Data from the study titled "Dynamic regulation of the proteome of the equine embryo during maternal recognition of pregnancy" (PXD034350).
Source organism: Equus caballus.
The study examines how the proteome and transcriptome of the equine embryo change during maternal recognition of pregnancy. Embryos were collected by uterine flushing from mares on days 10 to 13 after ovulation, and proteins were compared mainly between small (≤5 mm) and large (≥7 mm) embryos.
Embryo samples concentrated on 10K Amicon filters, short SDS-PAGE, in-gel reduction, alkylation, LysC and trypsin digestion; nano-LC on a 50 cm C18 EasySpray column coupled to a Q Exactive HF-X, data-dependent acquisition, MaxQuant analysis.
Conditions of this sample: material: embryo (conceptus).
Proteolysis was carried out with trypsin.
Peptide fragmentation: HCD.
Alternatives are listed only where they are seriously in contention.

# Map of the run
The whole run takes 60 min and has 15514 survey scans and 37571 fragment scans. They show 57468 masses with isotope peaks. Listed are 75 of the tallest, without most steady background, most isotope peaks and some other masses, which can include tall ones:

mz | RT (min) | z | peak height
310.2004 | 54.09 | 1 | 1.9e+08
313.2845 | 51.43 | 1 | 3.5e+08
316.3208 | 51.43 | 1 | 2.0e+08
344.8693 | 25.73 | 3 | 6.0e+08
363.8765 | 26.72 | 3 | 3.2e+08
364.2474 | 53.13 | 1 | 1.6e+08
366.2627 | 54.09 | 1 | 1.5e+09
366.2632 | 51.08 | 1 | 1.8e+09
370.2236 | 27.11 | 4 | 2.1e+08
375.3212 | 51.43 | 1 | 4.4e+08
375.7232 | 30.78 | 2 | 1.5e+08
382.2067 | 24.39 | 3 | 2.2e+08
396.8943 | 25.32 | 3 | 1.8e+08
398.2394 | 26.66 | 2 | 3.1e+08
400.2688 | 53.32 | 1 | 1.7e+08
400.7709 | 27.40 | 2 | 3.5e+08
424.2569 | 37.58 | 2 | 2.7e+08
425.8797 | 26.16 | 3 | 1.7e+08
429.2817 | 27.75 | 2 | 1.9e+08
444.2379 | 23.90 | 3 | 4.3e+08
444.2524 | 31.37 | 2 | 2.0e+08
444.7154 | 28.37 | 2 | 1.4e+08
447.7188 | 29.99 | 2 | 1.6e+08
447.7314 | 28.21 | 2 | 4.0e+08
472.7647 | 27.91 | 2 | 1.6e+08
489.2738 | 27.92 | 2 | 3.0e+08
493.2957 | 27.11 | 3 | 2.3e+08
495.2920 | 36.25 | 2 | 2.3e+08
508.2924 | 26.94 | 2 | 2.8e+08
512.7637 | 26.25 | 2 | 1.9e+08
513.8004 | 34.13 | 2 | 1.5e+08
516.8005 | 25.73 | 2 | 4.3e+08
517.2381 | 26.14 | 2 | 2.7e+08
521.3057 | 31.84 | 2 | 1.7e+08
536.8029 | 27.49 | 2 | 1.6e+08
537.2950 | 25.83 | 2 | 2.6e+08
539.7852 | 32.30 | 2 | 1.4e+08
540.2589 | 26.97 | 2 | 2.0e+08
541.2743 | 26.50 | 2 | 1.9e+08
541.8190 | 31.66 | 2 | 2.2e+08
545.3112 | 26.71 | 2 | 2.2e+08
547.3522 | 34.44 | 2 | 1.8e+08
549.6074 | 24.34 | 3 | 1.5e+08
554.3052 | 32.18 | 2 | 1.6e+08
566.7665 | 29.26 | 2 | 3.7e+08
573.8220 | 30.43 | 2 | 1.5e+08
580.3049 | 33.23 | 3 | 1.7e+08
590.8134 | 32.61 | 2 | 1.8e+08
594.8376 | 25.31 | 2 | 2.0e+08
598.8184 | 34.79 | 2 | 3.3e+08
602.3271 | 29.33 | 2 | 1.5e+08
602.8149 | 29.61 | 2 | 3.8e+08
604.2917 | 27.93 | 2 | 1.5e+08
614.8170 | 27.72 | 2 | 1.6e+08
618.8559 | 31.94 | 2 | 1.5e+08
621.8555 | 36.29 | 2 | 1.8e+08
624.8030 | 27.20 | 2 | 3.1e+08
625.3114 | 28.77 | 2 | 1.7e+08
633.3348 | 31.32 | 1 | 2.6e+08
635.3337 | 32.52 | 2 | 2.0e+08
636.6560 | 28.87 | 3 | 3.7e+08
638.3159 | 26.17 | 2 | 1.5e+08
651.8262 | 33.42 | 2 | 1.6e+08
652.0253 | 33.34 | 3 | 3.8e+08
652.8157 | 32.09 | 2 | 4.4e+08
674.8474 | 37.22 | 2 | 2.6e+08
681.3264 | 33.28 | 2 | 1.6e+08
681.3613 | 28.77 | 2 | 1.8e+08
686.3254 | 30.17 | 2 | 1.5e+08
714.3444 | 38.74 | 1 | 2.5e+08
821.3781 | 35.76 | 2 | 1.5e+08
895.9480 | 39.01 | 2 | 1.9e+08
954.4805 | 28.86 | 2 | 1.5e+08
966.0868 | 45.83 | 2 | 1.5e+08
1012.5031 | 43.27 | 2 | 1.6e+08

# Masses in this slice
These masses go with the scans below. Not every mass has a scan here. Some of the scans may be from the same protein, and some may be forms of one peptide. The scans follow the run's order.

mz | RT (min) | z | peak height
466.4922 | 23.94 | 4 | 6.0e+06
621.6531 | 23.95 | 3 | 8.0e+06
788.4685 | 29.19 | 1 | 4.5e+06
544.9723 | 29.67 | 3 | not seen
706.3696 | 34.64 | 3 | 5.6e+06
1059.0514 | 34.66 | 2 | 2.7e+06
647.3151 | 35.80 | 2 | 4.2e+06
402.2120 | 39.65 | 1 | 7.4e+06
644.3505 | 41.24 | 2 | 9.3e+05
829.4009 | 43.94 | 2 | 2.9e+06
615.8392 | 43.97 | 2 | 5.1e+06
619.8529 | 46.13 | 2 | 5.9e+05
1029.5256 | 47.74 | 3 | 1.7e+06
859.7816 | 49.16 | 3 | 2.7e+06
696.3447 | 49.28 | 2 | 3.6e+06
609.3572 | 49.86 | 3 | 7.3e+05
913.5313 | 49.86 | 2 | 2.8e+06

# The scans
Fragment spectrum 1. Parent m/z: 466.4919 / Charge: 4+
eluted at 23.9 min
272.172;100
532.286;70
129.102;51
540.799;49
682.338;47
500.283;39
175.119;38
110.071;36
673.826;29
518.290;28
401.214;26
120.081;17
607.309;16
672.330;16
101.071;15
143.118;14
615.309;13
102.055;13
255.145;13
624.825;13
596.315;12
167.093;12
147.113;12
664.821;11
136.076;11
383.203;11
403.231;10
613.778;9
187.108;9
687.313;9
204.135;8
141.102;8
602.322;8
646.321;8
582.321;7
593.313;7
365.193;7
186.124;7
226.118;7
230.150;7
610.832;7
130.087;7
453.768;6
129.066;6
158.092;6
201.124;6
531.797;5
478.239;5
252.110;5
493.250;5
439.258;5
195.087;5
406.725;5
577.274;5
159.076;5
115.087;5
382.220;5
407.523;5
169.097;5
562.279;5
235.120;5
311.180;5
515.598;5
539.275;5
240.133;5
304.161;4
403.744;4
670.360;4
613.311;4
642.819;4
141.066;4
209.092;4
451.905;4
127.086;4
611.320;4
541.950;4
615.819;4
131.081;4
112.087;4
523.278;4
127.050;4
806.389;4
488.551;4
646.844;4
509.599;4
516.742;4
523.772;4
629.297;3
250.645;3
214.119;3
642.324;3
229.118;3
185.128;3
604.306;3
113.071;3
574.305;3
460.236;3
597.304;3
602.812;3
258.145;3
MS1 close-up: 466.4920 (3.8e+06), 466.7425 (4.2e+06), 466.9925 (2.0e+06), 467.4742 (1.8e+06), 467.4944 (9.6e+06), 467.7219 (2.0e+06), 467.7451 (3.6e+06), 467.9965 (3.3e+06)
Peptide: GPRPIREAGEQGDVEPR [99%]
From: Ras GTPase-activating protein-binding protein 1 (G3BP1, A0A9L0RQY4)
Ions assigned: 101.071: immonium Q | 102.055: immonium E | 112.087: immonium R-NH3 | 127.086: a(2) | 129.066: int AG | 158.092: y(1)-NH3 | 175.119: y(1) | 201.124: int VE-CO | 229.118: int VE | 250.645: y(4)²⁺ | 255.145: y(2)-NH3 | 272.172: y(2) | 311.180: b(3) | 383.203: y(3)-H2O | 401.214: y(3) | 439.258: b(8)²⁺ | 500.283: y(4) | 523.278: b(10)-H2O²⁺ | 523.772: b(10)-NH3²⁺ | 532.286: b(10)²⁺ | 596.315: b(11)²⁺ | 597.304: y(5)-H2O | 615.309: y(5) | 615.819: b(12)-H2O²⁺ | 624.825: b(12)²⁺ | 672.330: y(6) | 673.826: b(13)-NH3²⁺ | 682.338: b(13)²⁺

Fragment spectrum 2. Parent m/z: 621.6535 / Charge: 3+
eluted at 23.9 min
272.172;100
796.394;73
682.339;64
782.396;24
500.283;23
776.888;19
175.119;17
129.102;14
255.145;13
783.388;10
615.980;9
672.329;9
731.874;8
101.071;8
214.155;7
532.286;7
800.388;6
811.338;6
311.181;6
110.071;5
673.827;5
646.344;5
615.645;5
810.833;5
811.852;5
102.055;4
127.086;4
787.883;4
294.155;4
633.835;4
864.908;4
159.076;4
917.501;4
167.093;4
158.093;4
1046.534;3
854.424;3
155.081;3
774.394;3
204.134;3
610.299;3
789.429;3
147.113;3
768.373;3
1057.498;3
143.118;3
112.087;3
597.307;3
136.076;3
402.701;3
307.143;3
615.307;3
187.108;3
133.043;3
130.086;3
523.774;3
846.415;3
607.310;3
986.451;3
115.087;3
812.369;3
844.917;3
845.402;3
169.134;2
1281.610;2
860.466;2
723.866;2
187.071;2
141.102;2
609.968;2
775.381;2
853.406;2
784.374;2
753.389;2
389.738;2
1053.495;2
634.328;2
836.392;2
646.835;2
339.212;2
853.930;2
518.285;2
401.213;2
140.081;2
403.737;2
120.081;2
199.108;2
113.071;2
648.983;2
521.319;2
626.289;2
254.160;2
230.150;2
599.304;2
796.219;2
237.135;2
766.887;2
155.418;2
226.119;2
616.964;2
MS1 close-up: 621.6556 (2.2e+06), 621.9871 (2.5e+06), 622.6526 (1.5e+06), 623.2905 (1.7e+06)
Same neutral mass as scan 1, in a different charge state and at about the same time. The peaks in common include scan 1's b(10)²⁺, b(13)²⁺, y(1), y(2), y(3), y(4), y(5) and y(6).
Peptide: GPRPIREAGEQGDVEPR [99%]
From: Ras GTPase-activating protein-binding protein 1 (G3BP1, A0A9L0RQY4)
Ions assigned: 101.071: immonium Q | 102.055: immonium E | 112.087: immonium R-NH3 | 127.086: a(2) | 155.081: b(2) | 158.093: y(1)-NH3 | 159.076: int GE-CO | 175.119: y(1) | 187.071: int GE | 254.160: y(2)-H2O | 255.145: y(2)-NH3 | 272.172: y(2) | 294.155: b(3)-NH3 | 311.181: b(3) | 339.212: b(6)²⁺ | 401.213: y(3) | 403.737: b(7)²⁺ | 500.283: y(4) | 521.319: b(5) | 523.774: b(10)-NH3²⁺ | 532.286: b(10)²⁺ | 615.307: y(5) | 615.645: prec-H2O³⁺ | 615.980: prec-NH3³⁺ | 672.329: y(6) | 673.827: b(13)-NH3²⁺ | 682.339: b(13)²⁺ | 731.874: b(14)²⁺ | 768.373: y(14)-NH3²⁺ | 776.888: y(14)²⁺ | 787.883: b(15)-NH3²⁺ | 789.429: b(7)-NH3 | 796.394: b(15)²⁺ | 800.388: y(7) | 844.917: b(16)²⁺ | 860.466: b(8)-NH3 | 917.501: b(9)-NH3 | 986.451: y(9) | 1046.534: b(10)-NH3 | 1057.498: y(10)

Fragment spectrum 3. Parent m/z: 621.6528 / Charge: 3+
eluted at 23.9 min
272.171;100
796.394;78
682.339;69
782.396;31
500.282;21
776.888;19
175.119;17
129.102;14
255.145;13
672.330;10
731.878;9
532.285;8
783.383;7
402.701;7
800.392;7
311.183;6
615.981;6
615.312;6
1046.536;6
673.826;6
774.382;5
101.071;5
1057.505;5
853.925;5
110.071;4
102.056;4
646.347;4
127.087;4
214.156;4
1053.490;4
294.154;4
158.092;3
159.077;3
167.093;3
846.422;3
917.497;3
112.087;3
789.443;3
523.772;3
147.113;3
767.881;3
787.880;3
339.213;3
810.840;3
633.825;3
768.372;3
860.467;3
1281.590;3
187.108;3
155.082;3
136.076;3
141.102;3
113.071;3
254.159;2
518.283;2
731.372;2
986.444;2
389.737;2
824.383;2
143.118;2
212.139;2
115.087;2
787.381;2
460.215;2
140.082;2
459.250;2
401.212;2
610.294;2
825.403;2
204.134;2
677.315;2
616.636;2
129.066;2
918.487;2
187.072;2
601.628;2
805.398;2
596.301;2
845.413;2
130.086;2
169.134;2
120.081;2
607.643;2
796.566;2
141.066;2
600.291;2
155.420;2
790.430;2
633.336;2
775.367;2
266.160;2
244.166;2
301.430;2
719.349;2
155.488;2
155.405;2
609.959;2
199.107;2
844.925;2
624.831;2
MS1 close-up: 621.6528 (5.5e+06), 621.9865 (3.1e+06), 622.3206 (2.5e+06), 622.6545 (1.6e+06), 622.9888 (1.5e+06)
The same neutral mass as scan 1, in a different charge state and at about the same time. The peaks in common include scan 1's b(12)²⁺, b(13)²⁺, y(1), y(2), y(3), y(4), y(5) and y(6).
Peptide: GPRPIREAGEQGDVEPR [99%]
From: Ras GTPase-activating protein-binding protein 1 (G3BP1, A0A9L0RQY4)
Ions assigned: 101.071: immonium Q | 102.056: immonium E | 112.087: immonium R-NH3 | 127.087: a(2) | 129.066: int AG | 155.082: b(2) | 158.092: y(1)-NH3 | 159.077: int GE-CO | 175.119: y(1) | 187.072: int GE | 254.159: y(2)-H2O | 255.145: y(2)-NH3 | 272.171: y(2) | 294.154: b(3)-NH3 | 311.183: b(3) | 339.213: b(6)²⁺ | 401.212: y(3) | 459.250: b(9)-NH3²⁺ | 500.282: y(4) | 523.772: b(10)-NH3²⁺ | 532.285: b(10)²⁺ | 615.312: y(5) | 615.981: prec-NH3³⁺ | 624.831: b(12)²⁺ | 672.330: y(6) | 673.826: b(13)-NH3²⁺ | 682.339: b(13)²⁺ | 719.349: y(13)-H2O²⁺ | 731.878: b(14)²⁺ | 767.881: y(14)-H2O²⁺ | 768.372: y(14)-NH3²⁺ | 776.888: y(14)²⁺ | 787.381: b(15)-H2O²⁺ | 787.880: b(15)-NH3²⁺ | 789.443: b(7)-NH3 | 796.394: b(15)²⁺ | 800.392: y(7) | 844.925: b(16)²⁺ | 846.422: y(15)-NH3²⁺ | 860.467: b(8)-NH3 | 917.497: b(9)-NH3 | 986.444: y(9) | 1046.536: b(10)-NH3

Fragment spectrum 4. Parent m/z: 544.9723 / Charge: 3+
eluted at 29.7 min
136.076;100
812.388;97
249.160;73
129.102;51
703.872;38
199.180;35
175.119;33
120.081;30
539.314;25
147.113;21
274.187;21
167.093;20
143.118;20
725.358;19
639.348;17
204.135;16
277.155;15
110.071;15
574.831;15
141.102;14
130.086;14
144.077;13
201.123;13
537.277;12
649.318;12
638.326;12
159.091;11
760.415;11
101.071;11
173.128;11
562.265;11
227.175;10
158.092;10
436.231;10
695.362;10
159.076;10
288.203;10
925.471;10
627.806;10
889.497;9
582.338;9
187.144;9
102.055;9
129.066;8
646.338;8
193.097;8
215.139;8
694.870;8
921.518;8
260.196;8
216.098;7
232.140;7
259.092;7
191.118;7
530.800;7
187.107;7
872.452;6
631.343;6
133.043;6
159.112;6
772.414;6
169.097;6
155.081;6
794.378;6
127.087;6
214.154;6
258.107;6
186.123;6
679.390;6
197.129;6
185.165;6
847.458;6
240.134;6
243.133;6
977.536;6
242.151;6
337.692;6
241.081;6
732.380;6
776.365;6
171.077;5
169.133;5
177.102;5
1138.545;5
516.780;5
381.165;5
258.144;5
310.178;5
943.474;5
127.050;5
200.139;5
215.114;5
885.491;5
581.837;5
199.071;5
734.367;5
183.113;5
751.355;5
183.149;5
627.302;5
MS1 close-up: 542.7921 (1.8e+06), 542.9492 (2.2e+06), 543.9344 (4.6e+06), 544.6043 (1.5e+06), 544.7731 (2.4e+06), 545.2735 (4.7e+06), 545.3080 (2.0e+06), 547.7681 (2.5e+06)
Peptide: IIEEAPGPGIRPEVR [99%]
From: Methylcrotonoyl-CoA carboxylase subunit alpha, mitochondrial (MCCC1, A0A9L0SWU5)
Ions assigned: 102.055: immonium E | 158.092: y(1)-NH3 | 175.119: y(1) | 199.180: a(2) | 227.175: b(2) | 274.187: y(2) | 530.800: y(10)-NH3²⁺ | 539.314: y(10)²⁺ | 574.831: y(11)²⁺ | 639.348: y(12)²⁺ | 694.870: y(13)-H2O²⁺ | 695.362: y(13)-NH3²⁺ | 703.872: y(13)²⁺ | 760.415: y(14)²⁺ | 977.536: b(10)

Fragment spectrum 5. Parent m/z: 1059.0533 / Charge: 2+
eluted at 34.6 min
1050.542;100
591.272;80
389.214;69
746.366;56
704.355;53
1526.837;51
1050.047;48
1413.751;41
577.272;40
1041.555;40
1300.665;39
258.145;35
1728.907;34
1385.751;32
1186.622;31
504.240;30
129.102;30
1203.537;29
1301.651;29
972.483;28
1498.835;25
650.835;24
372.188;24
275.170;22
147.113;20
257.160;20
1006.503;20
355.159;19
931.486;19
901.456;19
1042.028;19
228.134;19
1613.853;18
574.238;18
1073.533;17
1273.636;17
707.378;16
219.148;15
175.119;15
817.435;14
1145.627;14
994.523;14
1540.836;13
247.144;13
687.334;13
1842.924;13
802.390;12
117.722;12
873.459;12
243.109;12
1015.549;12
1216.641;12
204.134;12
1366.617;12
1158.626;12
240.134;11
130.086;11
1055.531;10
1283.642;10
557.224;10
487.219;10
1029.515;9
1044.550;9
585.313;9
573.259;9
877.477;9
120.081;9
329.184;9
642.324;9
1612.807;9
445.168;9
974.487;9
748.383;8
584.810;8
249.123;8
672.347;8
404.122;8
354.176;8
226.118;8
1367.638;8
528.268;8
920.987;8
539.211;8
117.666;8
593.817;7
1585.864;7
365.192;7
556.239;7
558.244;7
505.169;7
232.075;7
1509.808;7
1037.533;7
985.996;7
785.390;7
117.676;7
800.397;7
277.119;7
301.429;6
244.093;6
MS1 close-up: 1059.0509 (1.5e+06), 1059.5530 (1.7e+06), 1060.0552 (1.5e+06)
Peptide: EFSGRPQVATLNILSDNQK [99%]
From: Steroid 17-alpha-hydroxylase/17,20 lyase (CYP17A1, Q95328)
Ions assigned: 120.081: immonium F | 129.102: y(1)-H2O | 130.086: y(1)-NH3 | 147.113: y(1) | 226.118: int PQ | 228.134: int QV | 243.109: int NQ | 249.123: a(2) | 257.160: y(2)-H2O | 258.145: y(2)-NH3 | 275.170: y(2) | 277.119: b(2) | 329.184: int TLN | 372.188: y(3)-NH3 | 389.214: y(3) | 445.168: int SDNQ | 487.219: y(4)-NH3 | 504.240: y(4) | 528.268: b(10)-H2O²⁺ | 573.259: y(5)-H2O | 574.238: y(5)-NH3 | 577.272: b(5) | 584.810: b(11)-H2O²⁺ | 585.313: b(11)-NH3²⁺ | 591.272: y(5) | 593.817: b(11)²⁺ | 642.324: b(12)-NH3²⁺ | 650.835: b(12)²⁺ | 687.334: y(6)-NH3 | 704.355: y(6) | 707.378: b(13)²⁺ | 802.390: b(7) | 817.435: y(7) | 873.459: a(8) | 877.477: y(16)²⁺ | 901.456: b(8) | 920.987: y(17)²⁺ | 931.486: y(8) | 972.483: b(9) | 985.996: b(18)²⁺ | 994.523: y(18)²⁺ | 1044.550: y(9) | 1050.047: prec-H2O²⁺ | 1050.542: prec-NH3²⁺ | 1055.531: b(10)-H2O | 1073.533: b(10) | 1145.627: y(10) | 1158.626: a(11) | 1186.622: b(11) | 1216.641: y(11) | 1283.642: b(12)-NH3 | 1300.665: b(12) | 1385.751: a(13) | 1413.751: b(13) | 1498.835: a(14) | 1509.808: b(14)-NH3 | 1526.837: b(14) | 1540.836: y(14) | 1585.864: a(15) | 1613.853: b(15) | 1728.907: b(16) | 1842.924: b(17)

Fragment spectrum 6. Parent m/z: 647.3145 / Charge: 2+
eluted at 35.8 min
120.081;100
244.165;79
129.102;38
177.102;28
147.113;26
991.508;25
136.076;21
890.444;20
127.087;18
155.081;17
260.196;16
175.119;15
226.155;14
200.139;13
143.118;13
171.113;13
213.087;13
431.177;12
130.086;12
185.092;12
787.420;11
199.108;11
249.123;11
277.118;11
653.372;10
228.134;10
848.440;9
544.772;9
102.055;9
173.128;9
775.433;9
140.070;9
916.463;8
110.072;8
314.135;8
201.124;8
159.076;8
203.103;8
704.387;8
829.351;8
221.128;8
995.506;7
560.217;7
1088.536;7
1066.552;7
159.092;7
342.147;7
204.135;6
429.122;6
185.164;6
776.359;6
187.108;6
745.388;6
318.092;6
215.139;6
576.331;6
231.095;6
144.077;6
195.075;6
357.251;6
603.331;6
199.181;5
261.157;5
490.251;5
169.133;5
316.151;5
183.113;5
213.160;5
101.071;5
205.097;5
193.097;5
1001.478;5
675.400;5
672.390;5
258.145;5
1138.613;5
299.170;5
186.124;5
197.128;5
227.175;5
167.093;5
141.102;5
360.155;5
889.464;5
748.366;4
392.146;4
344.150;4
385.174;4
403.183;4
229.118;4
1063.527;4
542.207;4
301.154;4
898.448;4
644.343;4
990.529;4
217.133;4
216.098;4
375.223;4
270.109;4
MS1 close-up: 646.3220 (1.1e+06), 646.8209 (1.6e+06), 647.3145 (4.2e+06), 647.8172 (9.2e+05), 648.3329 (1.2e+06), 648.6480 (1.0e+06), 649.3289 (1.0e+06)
Peptide: ETFEDSDLIPK [99%]
From: Asparagine synthetase [glutamine-hydrolyzing] (ASNS, A0A3Q2GZL7)
Ions assigned: 102.055: a(1) | 120.081: immonium F | 129.102: y(1)-H2O | 130.086: y(1)-NH3 | 147.113: y(1) | 203.103: a(2) | 213.087: b(2)-H2O | 226.155: y(2)-H2O | 231.095: b(2) | 244.165: y(2) | 316.151: int SDL | 318.092: int DSD | 357.251: y(3) | 360.155: b(3)-H2O | 392.146: int FED | 431.177: int DSDL | 672.390: y(6) | 787.420: y(7) | 898.448: y(8)-H2O | 916.463: y(8) | 1063.527: y(9)

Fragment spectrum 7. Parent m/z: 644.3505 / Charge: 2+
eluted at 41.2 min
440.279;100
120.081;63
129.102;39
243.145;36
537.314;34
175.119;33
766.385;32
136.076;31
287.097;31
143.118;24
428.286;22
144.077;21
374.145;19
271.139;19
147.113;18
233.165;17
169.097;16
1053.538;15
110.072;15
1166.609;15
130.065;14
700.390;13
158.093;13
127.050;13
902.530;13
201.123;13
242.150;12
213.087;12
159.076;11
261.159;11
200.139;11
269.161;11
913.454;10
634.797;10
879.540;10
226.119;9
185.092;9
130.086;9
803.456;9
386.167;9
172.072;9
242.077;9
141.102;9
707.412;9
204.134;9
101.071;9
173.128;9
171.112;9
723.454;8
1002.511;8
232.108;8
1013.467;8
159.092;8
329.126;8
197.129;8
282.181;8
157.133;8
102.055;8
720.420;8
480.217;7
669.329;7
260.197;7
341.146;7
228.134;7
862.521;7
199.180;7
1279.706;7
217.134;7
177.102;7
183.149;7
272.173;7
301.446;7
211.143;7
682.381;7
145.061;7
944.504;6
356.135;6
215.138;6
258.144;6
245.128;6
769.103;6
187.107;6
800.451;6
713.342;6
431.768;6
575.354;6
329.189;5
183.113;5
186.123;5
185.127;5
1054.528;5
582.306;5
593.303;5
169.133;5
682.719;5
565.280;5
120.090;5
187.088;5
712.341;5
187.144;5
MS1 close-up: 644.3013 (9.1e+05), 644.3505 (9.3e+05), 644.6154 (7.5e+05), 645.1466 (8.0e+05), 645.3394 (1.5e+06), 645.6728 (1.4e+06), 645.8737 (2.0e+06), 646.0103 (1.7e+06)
Peptide: [Carbamidomethyl]-DNVVDIFPALK [50%] / D[Carbamidomethyl]NVVDIFPALK [20%] / none of these [30%]
The doubt is over which residue is modified.
From: Steroid 17-alpha-hydroxylase/17,20 lyase (CYP17A1, Q95328), if the peptide is right
Ions assigned (first sequence): 120.081: immonium F | 129.102: y(1)-H2O | 130.086: y(1)-NH3 | 145.061: a(1) | 147.113: y(1) | 260.197: y(2) | 287.097: b(2) | 386.167: b(3) | 428.286: y(4) | 575.354: y(5) | 713.342: b(6) | 803.456: y(7) | 902.530: y(8)

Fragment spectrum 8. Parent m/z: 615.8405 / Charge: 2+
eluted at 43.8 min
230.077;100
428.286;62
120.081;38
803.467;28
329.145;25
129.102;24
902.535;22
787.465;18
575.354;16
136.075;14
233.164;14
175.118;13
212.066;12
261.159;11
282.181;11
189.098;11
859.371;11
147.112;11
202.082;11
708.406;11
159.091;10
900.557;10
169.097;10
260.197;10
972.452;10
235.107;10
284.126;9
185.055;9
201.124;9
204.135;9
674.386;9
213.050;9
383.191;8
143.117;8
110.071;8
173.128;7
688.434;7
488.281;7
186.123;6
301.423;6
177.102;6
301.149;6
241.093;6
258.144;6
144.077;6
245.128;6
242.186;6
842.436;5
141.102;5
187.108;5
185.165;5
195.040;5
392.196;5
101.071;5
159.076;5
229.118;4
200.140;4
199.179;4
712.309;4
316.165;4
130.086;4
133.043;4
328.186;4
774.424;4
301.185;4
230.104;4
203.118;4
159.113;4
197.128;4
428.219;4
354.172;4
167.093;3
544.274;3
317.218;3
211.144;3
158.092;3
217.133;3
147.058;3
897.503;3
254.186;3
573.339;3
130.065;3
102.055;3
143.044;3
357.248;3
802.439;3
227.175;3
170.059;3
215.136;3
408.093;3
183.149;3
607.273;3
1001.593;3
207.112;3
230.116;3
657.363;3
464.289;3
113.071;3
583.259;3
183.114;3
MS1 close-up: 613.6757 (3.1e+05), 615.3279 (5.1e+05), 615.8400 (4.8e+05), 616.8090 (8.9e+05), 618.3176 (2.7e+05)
Peptide: DNVVDIFPALK [99%]
From: Steroid 17-alpha-hydroxylase/17,20 lyase (CYP17A1, Q95328)
Ions assigned: 120.081: immonium F | 129.102: y(1)-H2O | 130.086: y(1)-NH3 | 141.102: int PA-CO | 147.112: y(1) | 169.097: int PA | 201.124: int DI-CO | 202.082: a(2) | 212.066: b(2)-H2O | 213.050: b(2)-NH3 | 217.133: int FP-CO | 229.118: int DI | 230.077: b(2) | 233.164: int IF-CO | 242.186: y(2)-H2O | 245.128: int FP | 260.197: y(2) | 261.159: int IF | 282.181: int PAL | 301.149: a(3) | 316.165: int FPA | 328.186: int VDI | 329.145: b(3) | 428.286: y(4) | 575.354: y(5) | 688.434: y(6) | 803.467: y(7) | 902.535: y(8) | 1001.593: y(9)

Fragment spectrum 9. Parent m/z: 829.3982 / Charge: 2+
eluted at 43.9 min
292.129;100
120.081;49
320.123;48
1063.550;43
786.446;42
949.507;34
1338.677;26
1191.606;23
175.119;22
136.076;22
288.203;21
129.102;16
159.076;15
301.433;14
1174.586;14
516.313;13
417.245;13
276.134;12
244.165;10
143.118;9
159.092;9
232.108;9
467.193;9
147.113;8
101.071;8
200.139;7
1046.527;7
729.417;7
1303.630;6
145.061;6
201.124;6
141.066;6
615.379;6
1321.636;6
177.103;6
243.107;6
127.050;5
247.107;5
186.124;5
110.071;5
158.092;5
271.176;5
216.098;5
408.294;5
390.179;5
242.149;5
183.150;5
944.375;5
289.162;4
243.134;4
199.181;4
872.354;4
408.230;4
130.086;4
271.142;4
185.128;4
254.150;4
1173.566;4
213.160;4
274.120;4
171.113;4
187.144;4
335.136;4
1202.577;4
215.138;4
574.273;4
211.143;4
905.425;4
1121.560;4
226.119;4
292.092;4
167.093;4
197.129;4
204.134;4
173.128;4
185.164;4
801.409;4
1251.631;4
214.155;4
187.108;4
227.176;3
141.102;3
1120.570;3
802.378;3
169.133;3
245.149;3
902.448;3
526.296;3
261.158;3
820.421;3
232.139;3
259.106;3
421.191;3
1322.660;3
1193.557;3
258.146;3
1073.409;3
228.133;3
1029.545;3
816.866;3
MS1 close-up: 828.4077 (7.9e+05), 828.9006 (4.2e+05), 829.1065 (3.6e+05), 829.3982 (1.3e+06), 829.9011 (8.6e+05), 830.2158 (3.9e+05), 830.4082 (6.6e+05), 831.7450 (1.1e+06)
Peptide: [Carbamidomethyl]-DFFQNYGNVVELR [50%] / D[Carbamidomethyl]FFQNYGNVVELR [20%] / none of these [30%]
The doubt is over which residue is modified.
From: Ras GTPase-activating protein-binding protein 1 (G3BP1, A0A9L0RQY4), if the peptide is right
Ions assigned (first sequence): 101.071: immonium Q | 120.081: immonium F | 136.076: immonium Y | 145.061: a(1) | 158.092: y(1)-NH3 | 175.119: y(1) | 215.138: int EL-CO | 243.107: int QN | 243.134: int EL | 271.176: y(2)-NH3 | 276.134: int FQ | 288.203: y(2) | 292.129: a(2) | 320.123: b(2) | 335.136: int NYG | 390.179: int FQN | 417.245: y(3) | 467.193: b(3) | 516.313: y(4) | 615.379: y(5) | 729.417: y(6) | 786.446: y(7) | 872.354: b(6) | 949.507: y(8) | 1046.527: y(9)-NH3 | 1063.550: y(9) | 1174.586: y(10)-NH3 | 1191.606: y(10) | 1338.677: y(11)

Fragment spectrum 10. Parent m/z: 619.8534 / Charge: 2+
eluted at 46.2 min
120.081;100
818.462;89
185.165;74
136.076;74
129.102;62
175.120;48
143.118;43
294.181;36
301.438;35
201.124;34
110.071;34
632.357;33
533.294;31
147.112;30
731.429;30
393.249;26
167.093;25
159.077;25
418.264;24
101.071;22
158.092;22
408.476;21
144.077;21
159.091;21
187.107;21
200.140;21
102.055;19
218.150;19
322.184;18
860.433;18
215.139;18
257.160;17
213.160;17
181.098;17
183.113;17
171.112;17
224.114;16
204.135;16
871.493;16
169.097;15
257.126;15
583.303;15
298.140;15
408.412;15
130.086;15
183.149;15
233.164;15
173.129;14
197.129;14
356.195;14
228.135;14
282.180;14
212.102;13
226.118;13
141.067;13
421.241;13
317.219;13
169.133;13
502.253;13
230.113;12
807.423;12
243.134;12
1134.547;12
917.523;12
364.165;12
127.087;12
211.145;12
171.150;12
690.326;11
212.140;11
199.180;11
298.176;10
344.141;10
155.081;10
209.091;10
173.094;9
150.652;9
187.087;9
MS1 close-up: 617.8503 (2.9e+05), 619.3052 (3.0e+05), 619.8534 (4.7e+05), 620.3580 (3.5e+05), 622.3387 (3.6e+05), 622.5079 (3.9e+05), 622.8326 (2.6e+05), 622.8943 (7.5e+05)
Peptide: [Gln->pyro-Glu]-QPLVSVVDTVAK [99%]
From: V-type proton ATPase subunit C (ATP6V1C2, A0A3Q2KR86)
Ions assigned: 101.071: immonium Q | 129.102: y(1)-H2O | 130.086: y(1)-NH3 | 147.112: y(1) | 181.098: a(2) | 200.140: y(2)-H2O | 201.124: y(2)-NH3 | 209.091: b(2) | 218.150: y(2) | 294.181: a(3) | 317.219: y(3) | 393.249: a(4) | 418.264: y(4) | 421.241: b(4) | 533.294: y(5) | 632.357: y(6) | 731.429: y(7) | 818.462: y(8) | 917.523: y(9)

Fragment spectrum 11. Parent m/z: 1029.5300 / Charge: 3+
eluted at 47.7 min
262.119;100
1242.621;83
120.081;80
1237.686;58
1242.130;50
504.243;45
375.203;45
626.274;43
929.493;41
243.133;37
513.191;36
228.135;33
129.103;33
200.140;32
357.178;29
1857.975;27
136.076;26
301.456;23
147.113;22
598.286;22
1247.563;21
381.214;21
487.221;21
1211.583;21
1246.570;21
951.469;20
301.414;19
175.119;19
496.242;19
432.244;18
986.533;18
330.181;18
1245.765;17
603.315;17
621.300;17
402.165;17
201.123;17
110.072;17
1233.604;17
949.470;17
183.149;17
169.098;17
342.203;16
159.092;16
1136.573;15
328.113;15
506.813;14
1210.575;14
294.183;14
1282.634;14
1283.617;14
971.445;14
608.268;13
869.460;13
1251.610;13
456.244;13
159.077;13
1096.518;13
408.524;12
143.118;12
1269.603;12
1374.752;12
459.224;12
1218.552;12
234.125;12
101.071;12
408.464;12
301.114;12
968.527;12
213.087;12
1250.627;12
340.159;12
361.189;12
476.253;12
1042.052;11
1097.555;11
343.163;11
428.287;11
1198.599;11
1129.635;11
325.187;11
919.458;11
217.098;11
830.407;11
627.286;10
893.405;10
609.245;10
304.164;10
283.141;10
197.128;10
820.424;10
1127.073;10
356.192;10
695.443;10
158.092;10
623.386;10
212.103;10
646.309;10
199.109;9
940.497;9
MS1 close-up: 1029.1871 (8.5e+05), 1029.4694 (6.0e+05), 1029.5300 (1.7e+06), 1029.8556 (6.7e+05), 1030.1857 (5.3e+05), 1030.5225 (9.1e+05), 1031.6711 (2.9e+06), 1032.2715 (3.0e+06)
Peptide: FNLEVPDDGQLPSLEGHPTAVFLIDSFK at M+1 [85%] / none of these [15%]
From: Steroid 17-alpha-hydroxylase/17,20 lyase (CYP17A1, Q95328)
Ions assigned: 101.071: immonium Q | 110.072: immonium H | 120.081: immonium F | 129.103: y(1)-H2O | 147.113: y(1) | 234.125: a(2) | 262.119: b(2) | 294.183: y(2) | 301.114: int DGQ | 328.113: int PDD | 342.203: int LEV | 357.178: int NLE | 375.203: b(3) | 381.214: y(3) | 456.244: int NLEV | 476.253: a(4) | 487.221: b(4)-NH3 | 496.242: y(4) | 504.243: b(4) | 513.191: int PDDGQ | 603.315: b(5) | 621.300: int PSLEGH | 929.493: y(17)²⁺ | 1127.073: y(21)-H2O²⁺ | 1210.575: b(11)-H2O | 1211.583: b(11)-H2O iso1 | 1233.604: y(23)-NH3²⁺ | 1237.686: y(11) | 1242.130: y(23)²⁺ | 1242.621: y(23)²⁺ iso1 | 1374.752: y(12) | 1857.975: y(17)

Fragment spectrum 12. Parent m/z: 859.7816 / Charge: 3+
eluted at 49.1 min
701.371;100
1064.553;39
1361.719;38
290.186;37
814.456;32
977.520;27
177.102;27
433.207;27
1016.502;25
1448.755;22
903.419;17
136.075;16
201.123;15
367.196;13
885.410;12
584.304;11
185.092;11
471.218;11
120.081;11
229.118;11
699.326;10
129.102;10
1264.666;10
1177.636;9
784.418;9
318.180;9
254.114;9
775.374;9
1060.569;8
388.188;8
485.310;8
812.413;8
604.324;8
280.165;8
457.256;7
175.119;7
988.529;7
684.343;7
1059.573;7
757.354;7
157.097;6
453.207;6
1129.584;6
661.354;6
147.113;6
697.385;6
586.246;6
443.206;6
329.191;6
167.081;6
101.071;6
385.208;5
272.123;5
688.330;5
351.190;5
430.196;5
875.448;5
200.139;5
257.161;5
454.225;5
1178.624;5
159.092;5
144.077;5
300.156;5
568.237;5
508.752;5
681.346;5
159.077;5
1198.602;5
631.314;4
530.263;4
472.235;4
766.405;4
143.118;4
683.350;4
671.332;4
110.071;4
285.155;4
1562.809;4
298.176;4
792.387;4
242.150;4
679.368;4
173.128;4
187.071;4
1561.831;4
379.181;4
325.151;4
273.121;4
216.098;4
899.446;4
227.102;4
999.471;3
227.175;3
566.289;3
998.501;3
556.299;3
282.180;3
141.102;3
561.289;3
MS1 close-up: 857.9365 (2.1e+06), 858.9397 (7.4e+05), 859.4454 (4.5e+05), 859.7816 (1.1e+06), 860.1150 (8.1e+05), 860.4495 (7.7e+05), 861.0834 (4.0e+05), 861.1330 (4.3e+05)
Peptide: [Carbamidomethyl]-FLDPTGSQLISPSLSYLPFGAGPR [50%] / FLD[Carbamidomethyl]PTGSQLISPSLSYLPFGAGPR [5%] / none of these [45%]
The doubt is over which residue is modified.
From: Steroid 17-alpha-hydroxylase/17,20 lyase (CYP17A1, Q95328), if the peptide is right
Ions assigned (first sequence): 101.071: immonium Q | 120.081: immonium F | 136.075: immonium Y | 157.097: int SP-CO | 159.077: int TG | 167.081: int SP-H2O | 173.128: int IS-CO | 175.119: y(1) | 177.102: a(1) | 185.092: int SP | 201.123: int IS | 216.098: int SQ | 227.175: int LI | 229.118: int LD | 242.150: int QL | 254.114: int SPS-H2O | 272.123: int SPS | 273.121: int GSQ | 280.165: int ISP-H2O | 290.186: a(2) | 298.176: int ISP | 318.180: b(2) | 329.191: y(3) | 351.190: y(7)²⁺ | 385.208: int ISPS | 433.207: b(3) | 457.256: y(5) | 471.218: int PTGSQ | 530.263: b(4) | 584.304: int PTGSQL | 604.324: y(6) | 631.314: b(5) | 661.354: int PSLSYL | 684.343: y(7)-NH3 | 688.330: b(6) | 701.371: y(7) | 757.354: b(7)-H2O | 814.456: y(8) | 885.410: b(8)-H2O | 903.419: b(8) | 977.520: y(9) | 998.501: b(9)-H2O | 999.471: b(9)-NH3 | 1016.502: b(9) | 1064.553: y(10) | 1129.584: b(10) | 1177.636: y(11) | 1198.602: b(11)-H2O | 1264.666: y(12) | 1361.719: y(13) | 1448.755: y(14) | 1561.831: y(15)

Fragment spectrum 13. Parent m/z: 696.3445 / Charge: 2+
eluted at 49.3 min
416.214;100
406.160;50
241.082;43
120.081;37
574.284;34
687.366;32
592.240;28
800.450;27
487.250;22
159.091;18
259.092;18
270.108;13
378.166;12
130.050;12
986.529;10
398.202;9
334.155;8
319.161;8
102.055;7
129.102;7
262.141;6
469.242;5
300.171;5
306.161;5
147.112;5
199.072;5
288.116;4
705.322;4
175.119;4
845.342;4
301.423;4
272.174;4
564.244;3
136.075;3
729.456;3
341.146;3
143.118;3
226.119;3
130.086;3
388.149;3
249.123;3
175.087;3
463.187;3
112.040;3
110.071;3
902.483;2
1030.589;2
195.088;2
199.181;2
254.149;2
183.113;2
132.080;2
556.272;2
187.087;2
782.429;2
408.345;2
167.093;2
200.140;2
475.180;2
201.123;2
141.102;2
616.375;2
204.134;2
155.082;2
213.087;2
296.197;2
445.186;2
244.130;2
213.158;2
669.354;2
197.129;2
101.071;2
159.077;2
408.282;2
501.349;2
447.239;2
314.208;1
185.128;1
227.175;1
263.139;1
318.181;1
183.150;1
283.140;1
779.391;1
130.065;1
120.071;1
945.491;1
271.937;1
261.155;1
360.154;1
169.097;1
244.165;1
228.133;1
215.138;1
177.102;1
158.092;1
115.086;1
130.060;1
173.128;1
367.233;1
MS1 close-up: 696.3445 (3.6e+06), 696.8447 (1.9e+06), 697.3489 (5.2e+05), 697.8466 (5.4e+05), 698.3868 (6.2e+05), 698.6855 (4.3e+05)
Peptide: [Acetyl]-SEFWLISAPGDK [99%]
From: V-type proton ATPase subunit C (ATP6V1C2, A0A3Q2KR86)
Ions assigned: 102.055: a(1) | 120.081: immonium F | 129.102: y(1)-H2O | 130.050: b(1) | 130.086: y(1)-NH3 | 141.102: int AP-CO | 147.112: y(1) | 155.082: int PG | 159.077: int SA | 159.091: immonium W | 169.097: int AP | 173.128: int IS-CO | 183.113: int IS-H2O | 199.181: int LI-CO | 201.123: int IS | 226.119: int APG | 227.175: int LI | 241.082: b(2)-H2O | 244.130: y(2)-H2O | 259.092: b(2) | 262.141: y(2) | 270.108: int PGD | 272.174: int WL-CO | 296.197: int LIS-H2O | 300.171: int WL | 306.161: int FW-CO | 314.208: int LIS | 319.161: y(3) | 334.155: int FW | 341.146: int APGD | 378.166: a(3) | 388.149: b(3)-H2O | 398.202: y(4)-H2O | 406.160: b(3) | 416.214: y(4) | 447.239: int FWL | 469.242: y(5)-H2O | 487.250: y(5) | 556.272: y(6)-H2O | 564.244: a(4) | 574.284: y(6) | 592.240: b(4) | 669.354: y(7)-H2O | 687.366: y(7) | 705.322: b(5) | 800.450: y(8) | 986.529: y(9)

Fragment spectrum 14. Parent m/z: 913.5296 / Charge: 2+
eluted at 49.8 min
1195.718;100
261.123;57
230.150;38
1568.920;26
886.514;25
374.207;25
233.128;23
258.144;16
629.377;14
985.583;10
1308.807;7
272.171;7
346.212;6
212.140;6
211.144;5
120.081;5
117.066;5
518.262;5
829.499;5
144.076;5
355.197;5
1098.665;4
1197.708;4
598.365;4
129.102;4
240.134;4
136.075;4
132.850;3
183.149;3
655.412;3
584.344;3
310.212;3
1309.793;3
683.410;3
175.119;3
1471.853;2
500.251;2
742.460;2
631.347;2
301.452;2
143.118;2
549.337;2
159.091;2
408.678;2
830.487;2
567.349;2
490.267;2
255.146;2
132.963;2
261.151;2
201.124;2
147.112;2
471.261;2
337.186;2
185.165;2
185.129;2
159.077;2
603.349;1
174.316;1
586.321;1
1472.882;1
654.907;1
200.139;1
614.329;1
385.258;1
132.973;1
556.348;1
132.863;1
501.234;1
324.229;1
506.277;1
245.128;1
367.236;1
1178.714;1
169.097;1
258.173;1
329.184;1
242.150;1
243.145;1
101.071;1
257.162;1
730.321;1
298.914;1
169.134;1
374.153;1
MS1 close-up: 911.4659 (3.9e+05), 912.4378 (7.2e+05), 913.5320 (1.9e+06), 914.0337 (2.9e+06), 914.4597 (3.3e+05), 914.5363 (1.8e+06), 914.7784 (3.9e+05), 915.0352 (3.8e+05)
Peptide: [Carbamidomethyl]-SLPYLPLVGSLPFLPR [55%] / none of these [45%]
From: Steroid 17-alpha-hydroxylase/17,20 lyase (CYP17A1, Q95328), if the peptide is right
Ions assigned: 117.066: a(1) | 120.081: immonium F | 136.075: immonium Y | 175.119: y(1) | 183.149: int LP-CO | 201.124: int SL | 211.144: int LP | 230.150: a(2) | 233.128: int PY-CO | 240.134: b(2)-H2O | 245.128: int PF | 255.146: y(2)-NH3 | 258.144: b(2) | 261.123: int PY | 272.171: y(2) | 310.212: int PLV | 324.229: int LPL | 337.186: b(3)-H2O | 355.197: b(3) | 367.236: int PLVG | 374.207: int LPY | 385.258: y(3) | 471.261: int PYLP | 490.267: a(4) | 500.251: b(4)-H2O | 518.262: b(4) | 567.349: int PLVGSL | 584.344: int PYLPL | 598.365: y(11)²⁺ | 603.349: a(5) | 629.377: y(5) | 631.347: b(5) | 654.907: y(12)²⁺ | 683.410: int PYLPLV | 742.460: y(6) | 829.499: y(7) | 886.514: y(8) | 985.583: y(9) | 1098.665: y(10) | 1195.718: y(11) | 1308.807: y(12) | 1471.853: y(13) | 1568.920: y(14)

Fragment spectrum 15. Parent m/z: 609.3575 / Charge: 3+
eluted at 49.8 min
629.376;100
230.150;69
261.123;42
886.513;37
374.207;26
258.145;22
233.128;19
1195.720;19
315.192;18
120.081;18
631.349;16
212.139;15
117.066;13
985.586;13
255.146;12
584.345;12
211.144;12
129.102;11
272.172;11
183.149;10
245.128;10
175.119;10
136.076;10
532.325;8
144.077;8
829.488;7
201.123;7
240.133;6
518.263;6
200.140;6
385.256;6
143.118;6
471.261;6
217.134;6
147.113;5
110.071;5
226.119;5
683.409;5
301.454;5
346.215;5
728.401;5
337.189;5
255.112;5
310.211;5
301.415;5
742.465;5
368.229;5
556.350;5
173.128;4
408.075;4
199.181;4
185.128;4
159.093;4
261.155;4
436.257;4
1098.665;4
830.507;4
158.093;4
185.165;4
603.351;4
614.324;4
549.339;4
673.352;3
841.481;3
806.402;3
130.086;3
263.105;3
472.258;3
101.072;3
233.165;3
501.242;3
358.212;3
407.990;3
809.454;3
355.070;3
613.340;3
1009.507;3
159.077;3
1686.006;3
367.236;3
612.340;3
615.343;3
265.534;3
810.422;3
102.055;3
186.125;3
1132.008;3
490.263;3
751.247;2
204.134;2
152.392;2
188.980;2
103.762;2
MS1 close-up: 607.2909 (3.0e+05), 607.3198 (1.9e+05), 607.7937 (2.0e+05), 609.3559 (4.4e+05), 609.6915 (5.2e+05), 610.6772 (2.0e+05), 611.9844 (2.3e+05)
Peptide: [Carbamidomethyl]-SLPYLPLVGSLPFLPR [65%] / none of these [35%]
From: Steroid 17-alpha-hydroxylase/17,20 lyase (CYP17A1, Q95328), if the peptide is right
Ions assigned: 117.066: a(1) | 120.081: immonium F | 136.076: immonium Y | 158.093: y(1)-NH3 | 173.128: int SL-CO | 175.119: y(1) | 183.149: int LP-CO | 201.123: int SL | 211.144: int LP | 217.134: int PF-CO | 230.150: a(2) | 233.128: int PY-CO | 240.133: b(2)-H2O | 245.128: int PF | 255.146: y(2)-NH3 | 258.145: b(2) | 261.123: int PY | 272.172: y(2) | 310.211: int PLV | 315.192: y(5)²⁺ | 337.189: b(3)-H2O | 358.212: int LPF | 367.236: int PLVG | 368.229: y(3)-NH3 | 374.207: int LPY | 385.256: y(3) | 471.261: int PYLP | 490.263: a(4) | 518.263: b(4) | 532.325: y(4) | 584.345: int PYLPL | 603.351: prec-H2O³⁺ | 613.340: b(5)-H2O | 629.376: y(5) | 631.349: b(5) | 683.409: int PYLPLV | 728.401: b(6) | 742.465: y(6) | 829.488: y(7) | 841.481: b(7) | 886.513: y(8) | 985.586: y(9) | 1098.665: y(10) | 1195.720: y(11)

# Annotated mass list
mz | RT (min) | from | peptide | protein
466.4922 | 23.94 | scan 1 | GPRPIREAGEQGDVEPR | G3BP1
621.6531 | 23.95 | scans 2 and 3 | GPRPIREAGEQGDVEPR | G3BP1
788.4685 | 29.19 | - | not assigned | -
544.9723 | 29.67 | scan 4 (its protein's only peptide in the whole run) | IIEEAPGPGIRPEVR | MCCC1 (rests on one peptide)
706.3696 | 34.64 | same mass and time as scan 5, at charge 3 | EFSGRPQVATLNILSDNQK | CYP17A1
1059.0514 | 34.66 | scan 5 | EFSGRPQVATLNILSDNQK | CYP17A1
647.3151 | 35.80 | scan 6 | ETFEDSDLIPK | ASNS
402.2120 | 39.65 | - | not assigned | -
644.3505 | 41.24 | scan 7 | [Carbamidomethyl]-DNVVDIFPALK (uncertain) | CYP17A1, if the peptide is right
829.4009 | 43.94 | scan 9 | [Carbamidomethyl]-DFFQNYGNVVELR (uncertain) | G3BP1, if the peptide is right
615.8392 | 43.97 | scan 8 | DNVVDIFPALK | CYP17A1
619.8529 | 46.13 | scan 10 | [Gln->pyro-Glu]-QPLVSVVDTVAK | ATP6V1C2
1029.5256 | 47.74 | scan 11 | FNLEVPDDGQLPSLEGHPTAVFLIDSFK at M+1 | CYP17A1
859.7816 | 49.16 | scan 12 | [Carbamidomethyl]-FLDPTGSQLISPSLSYLPFGAGPR (uncertain) | CYP17A1, if the peptide is right
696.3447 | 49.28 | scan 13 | [Acetyl]-SEFWLISAPGDK | ATP6V1C2
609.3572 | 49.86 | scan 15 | [Carbamidomethyl]-SLPYLPLVGSLPFLPR (uncertain) | CYP17A1, if the peptide is right
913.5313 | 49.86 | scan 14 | [Carbamidomethyl]-SLPYLPLVGSLPFLPR (uncertain) | CYP17A1, if the peptide is right

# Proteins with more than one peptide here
- Scans 5, 8 and 11: 3 peptides of Steroid 17-alpha-hydroxylase/17,20 lyase (CYP17A1, Q95328). These scans cover residues 92-110, 212-222 and 463-490 of its 508 residues. Scans 7, 12, 14 and 15 may belong here too.
- Scans 10 and 13: 2 peptides of V-type proton ATPase subunit C (ATP6V1C2, A0A3Q2KR86). These scans cover residues 213-224 and 326-337 of its 637 residues.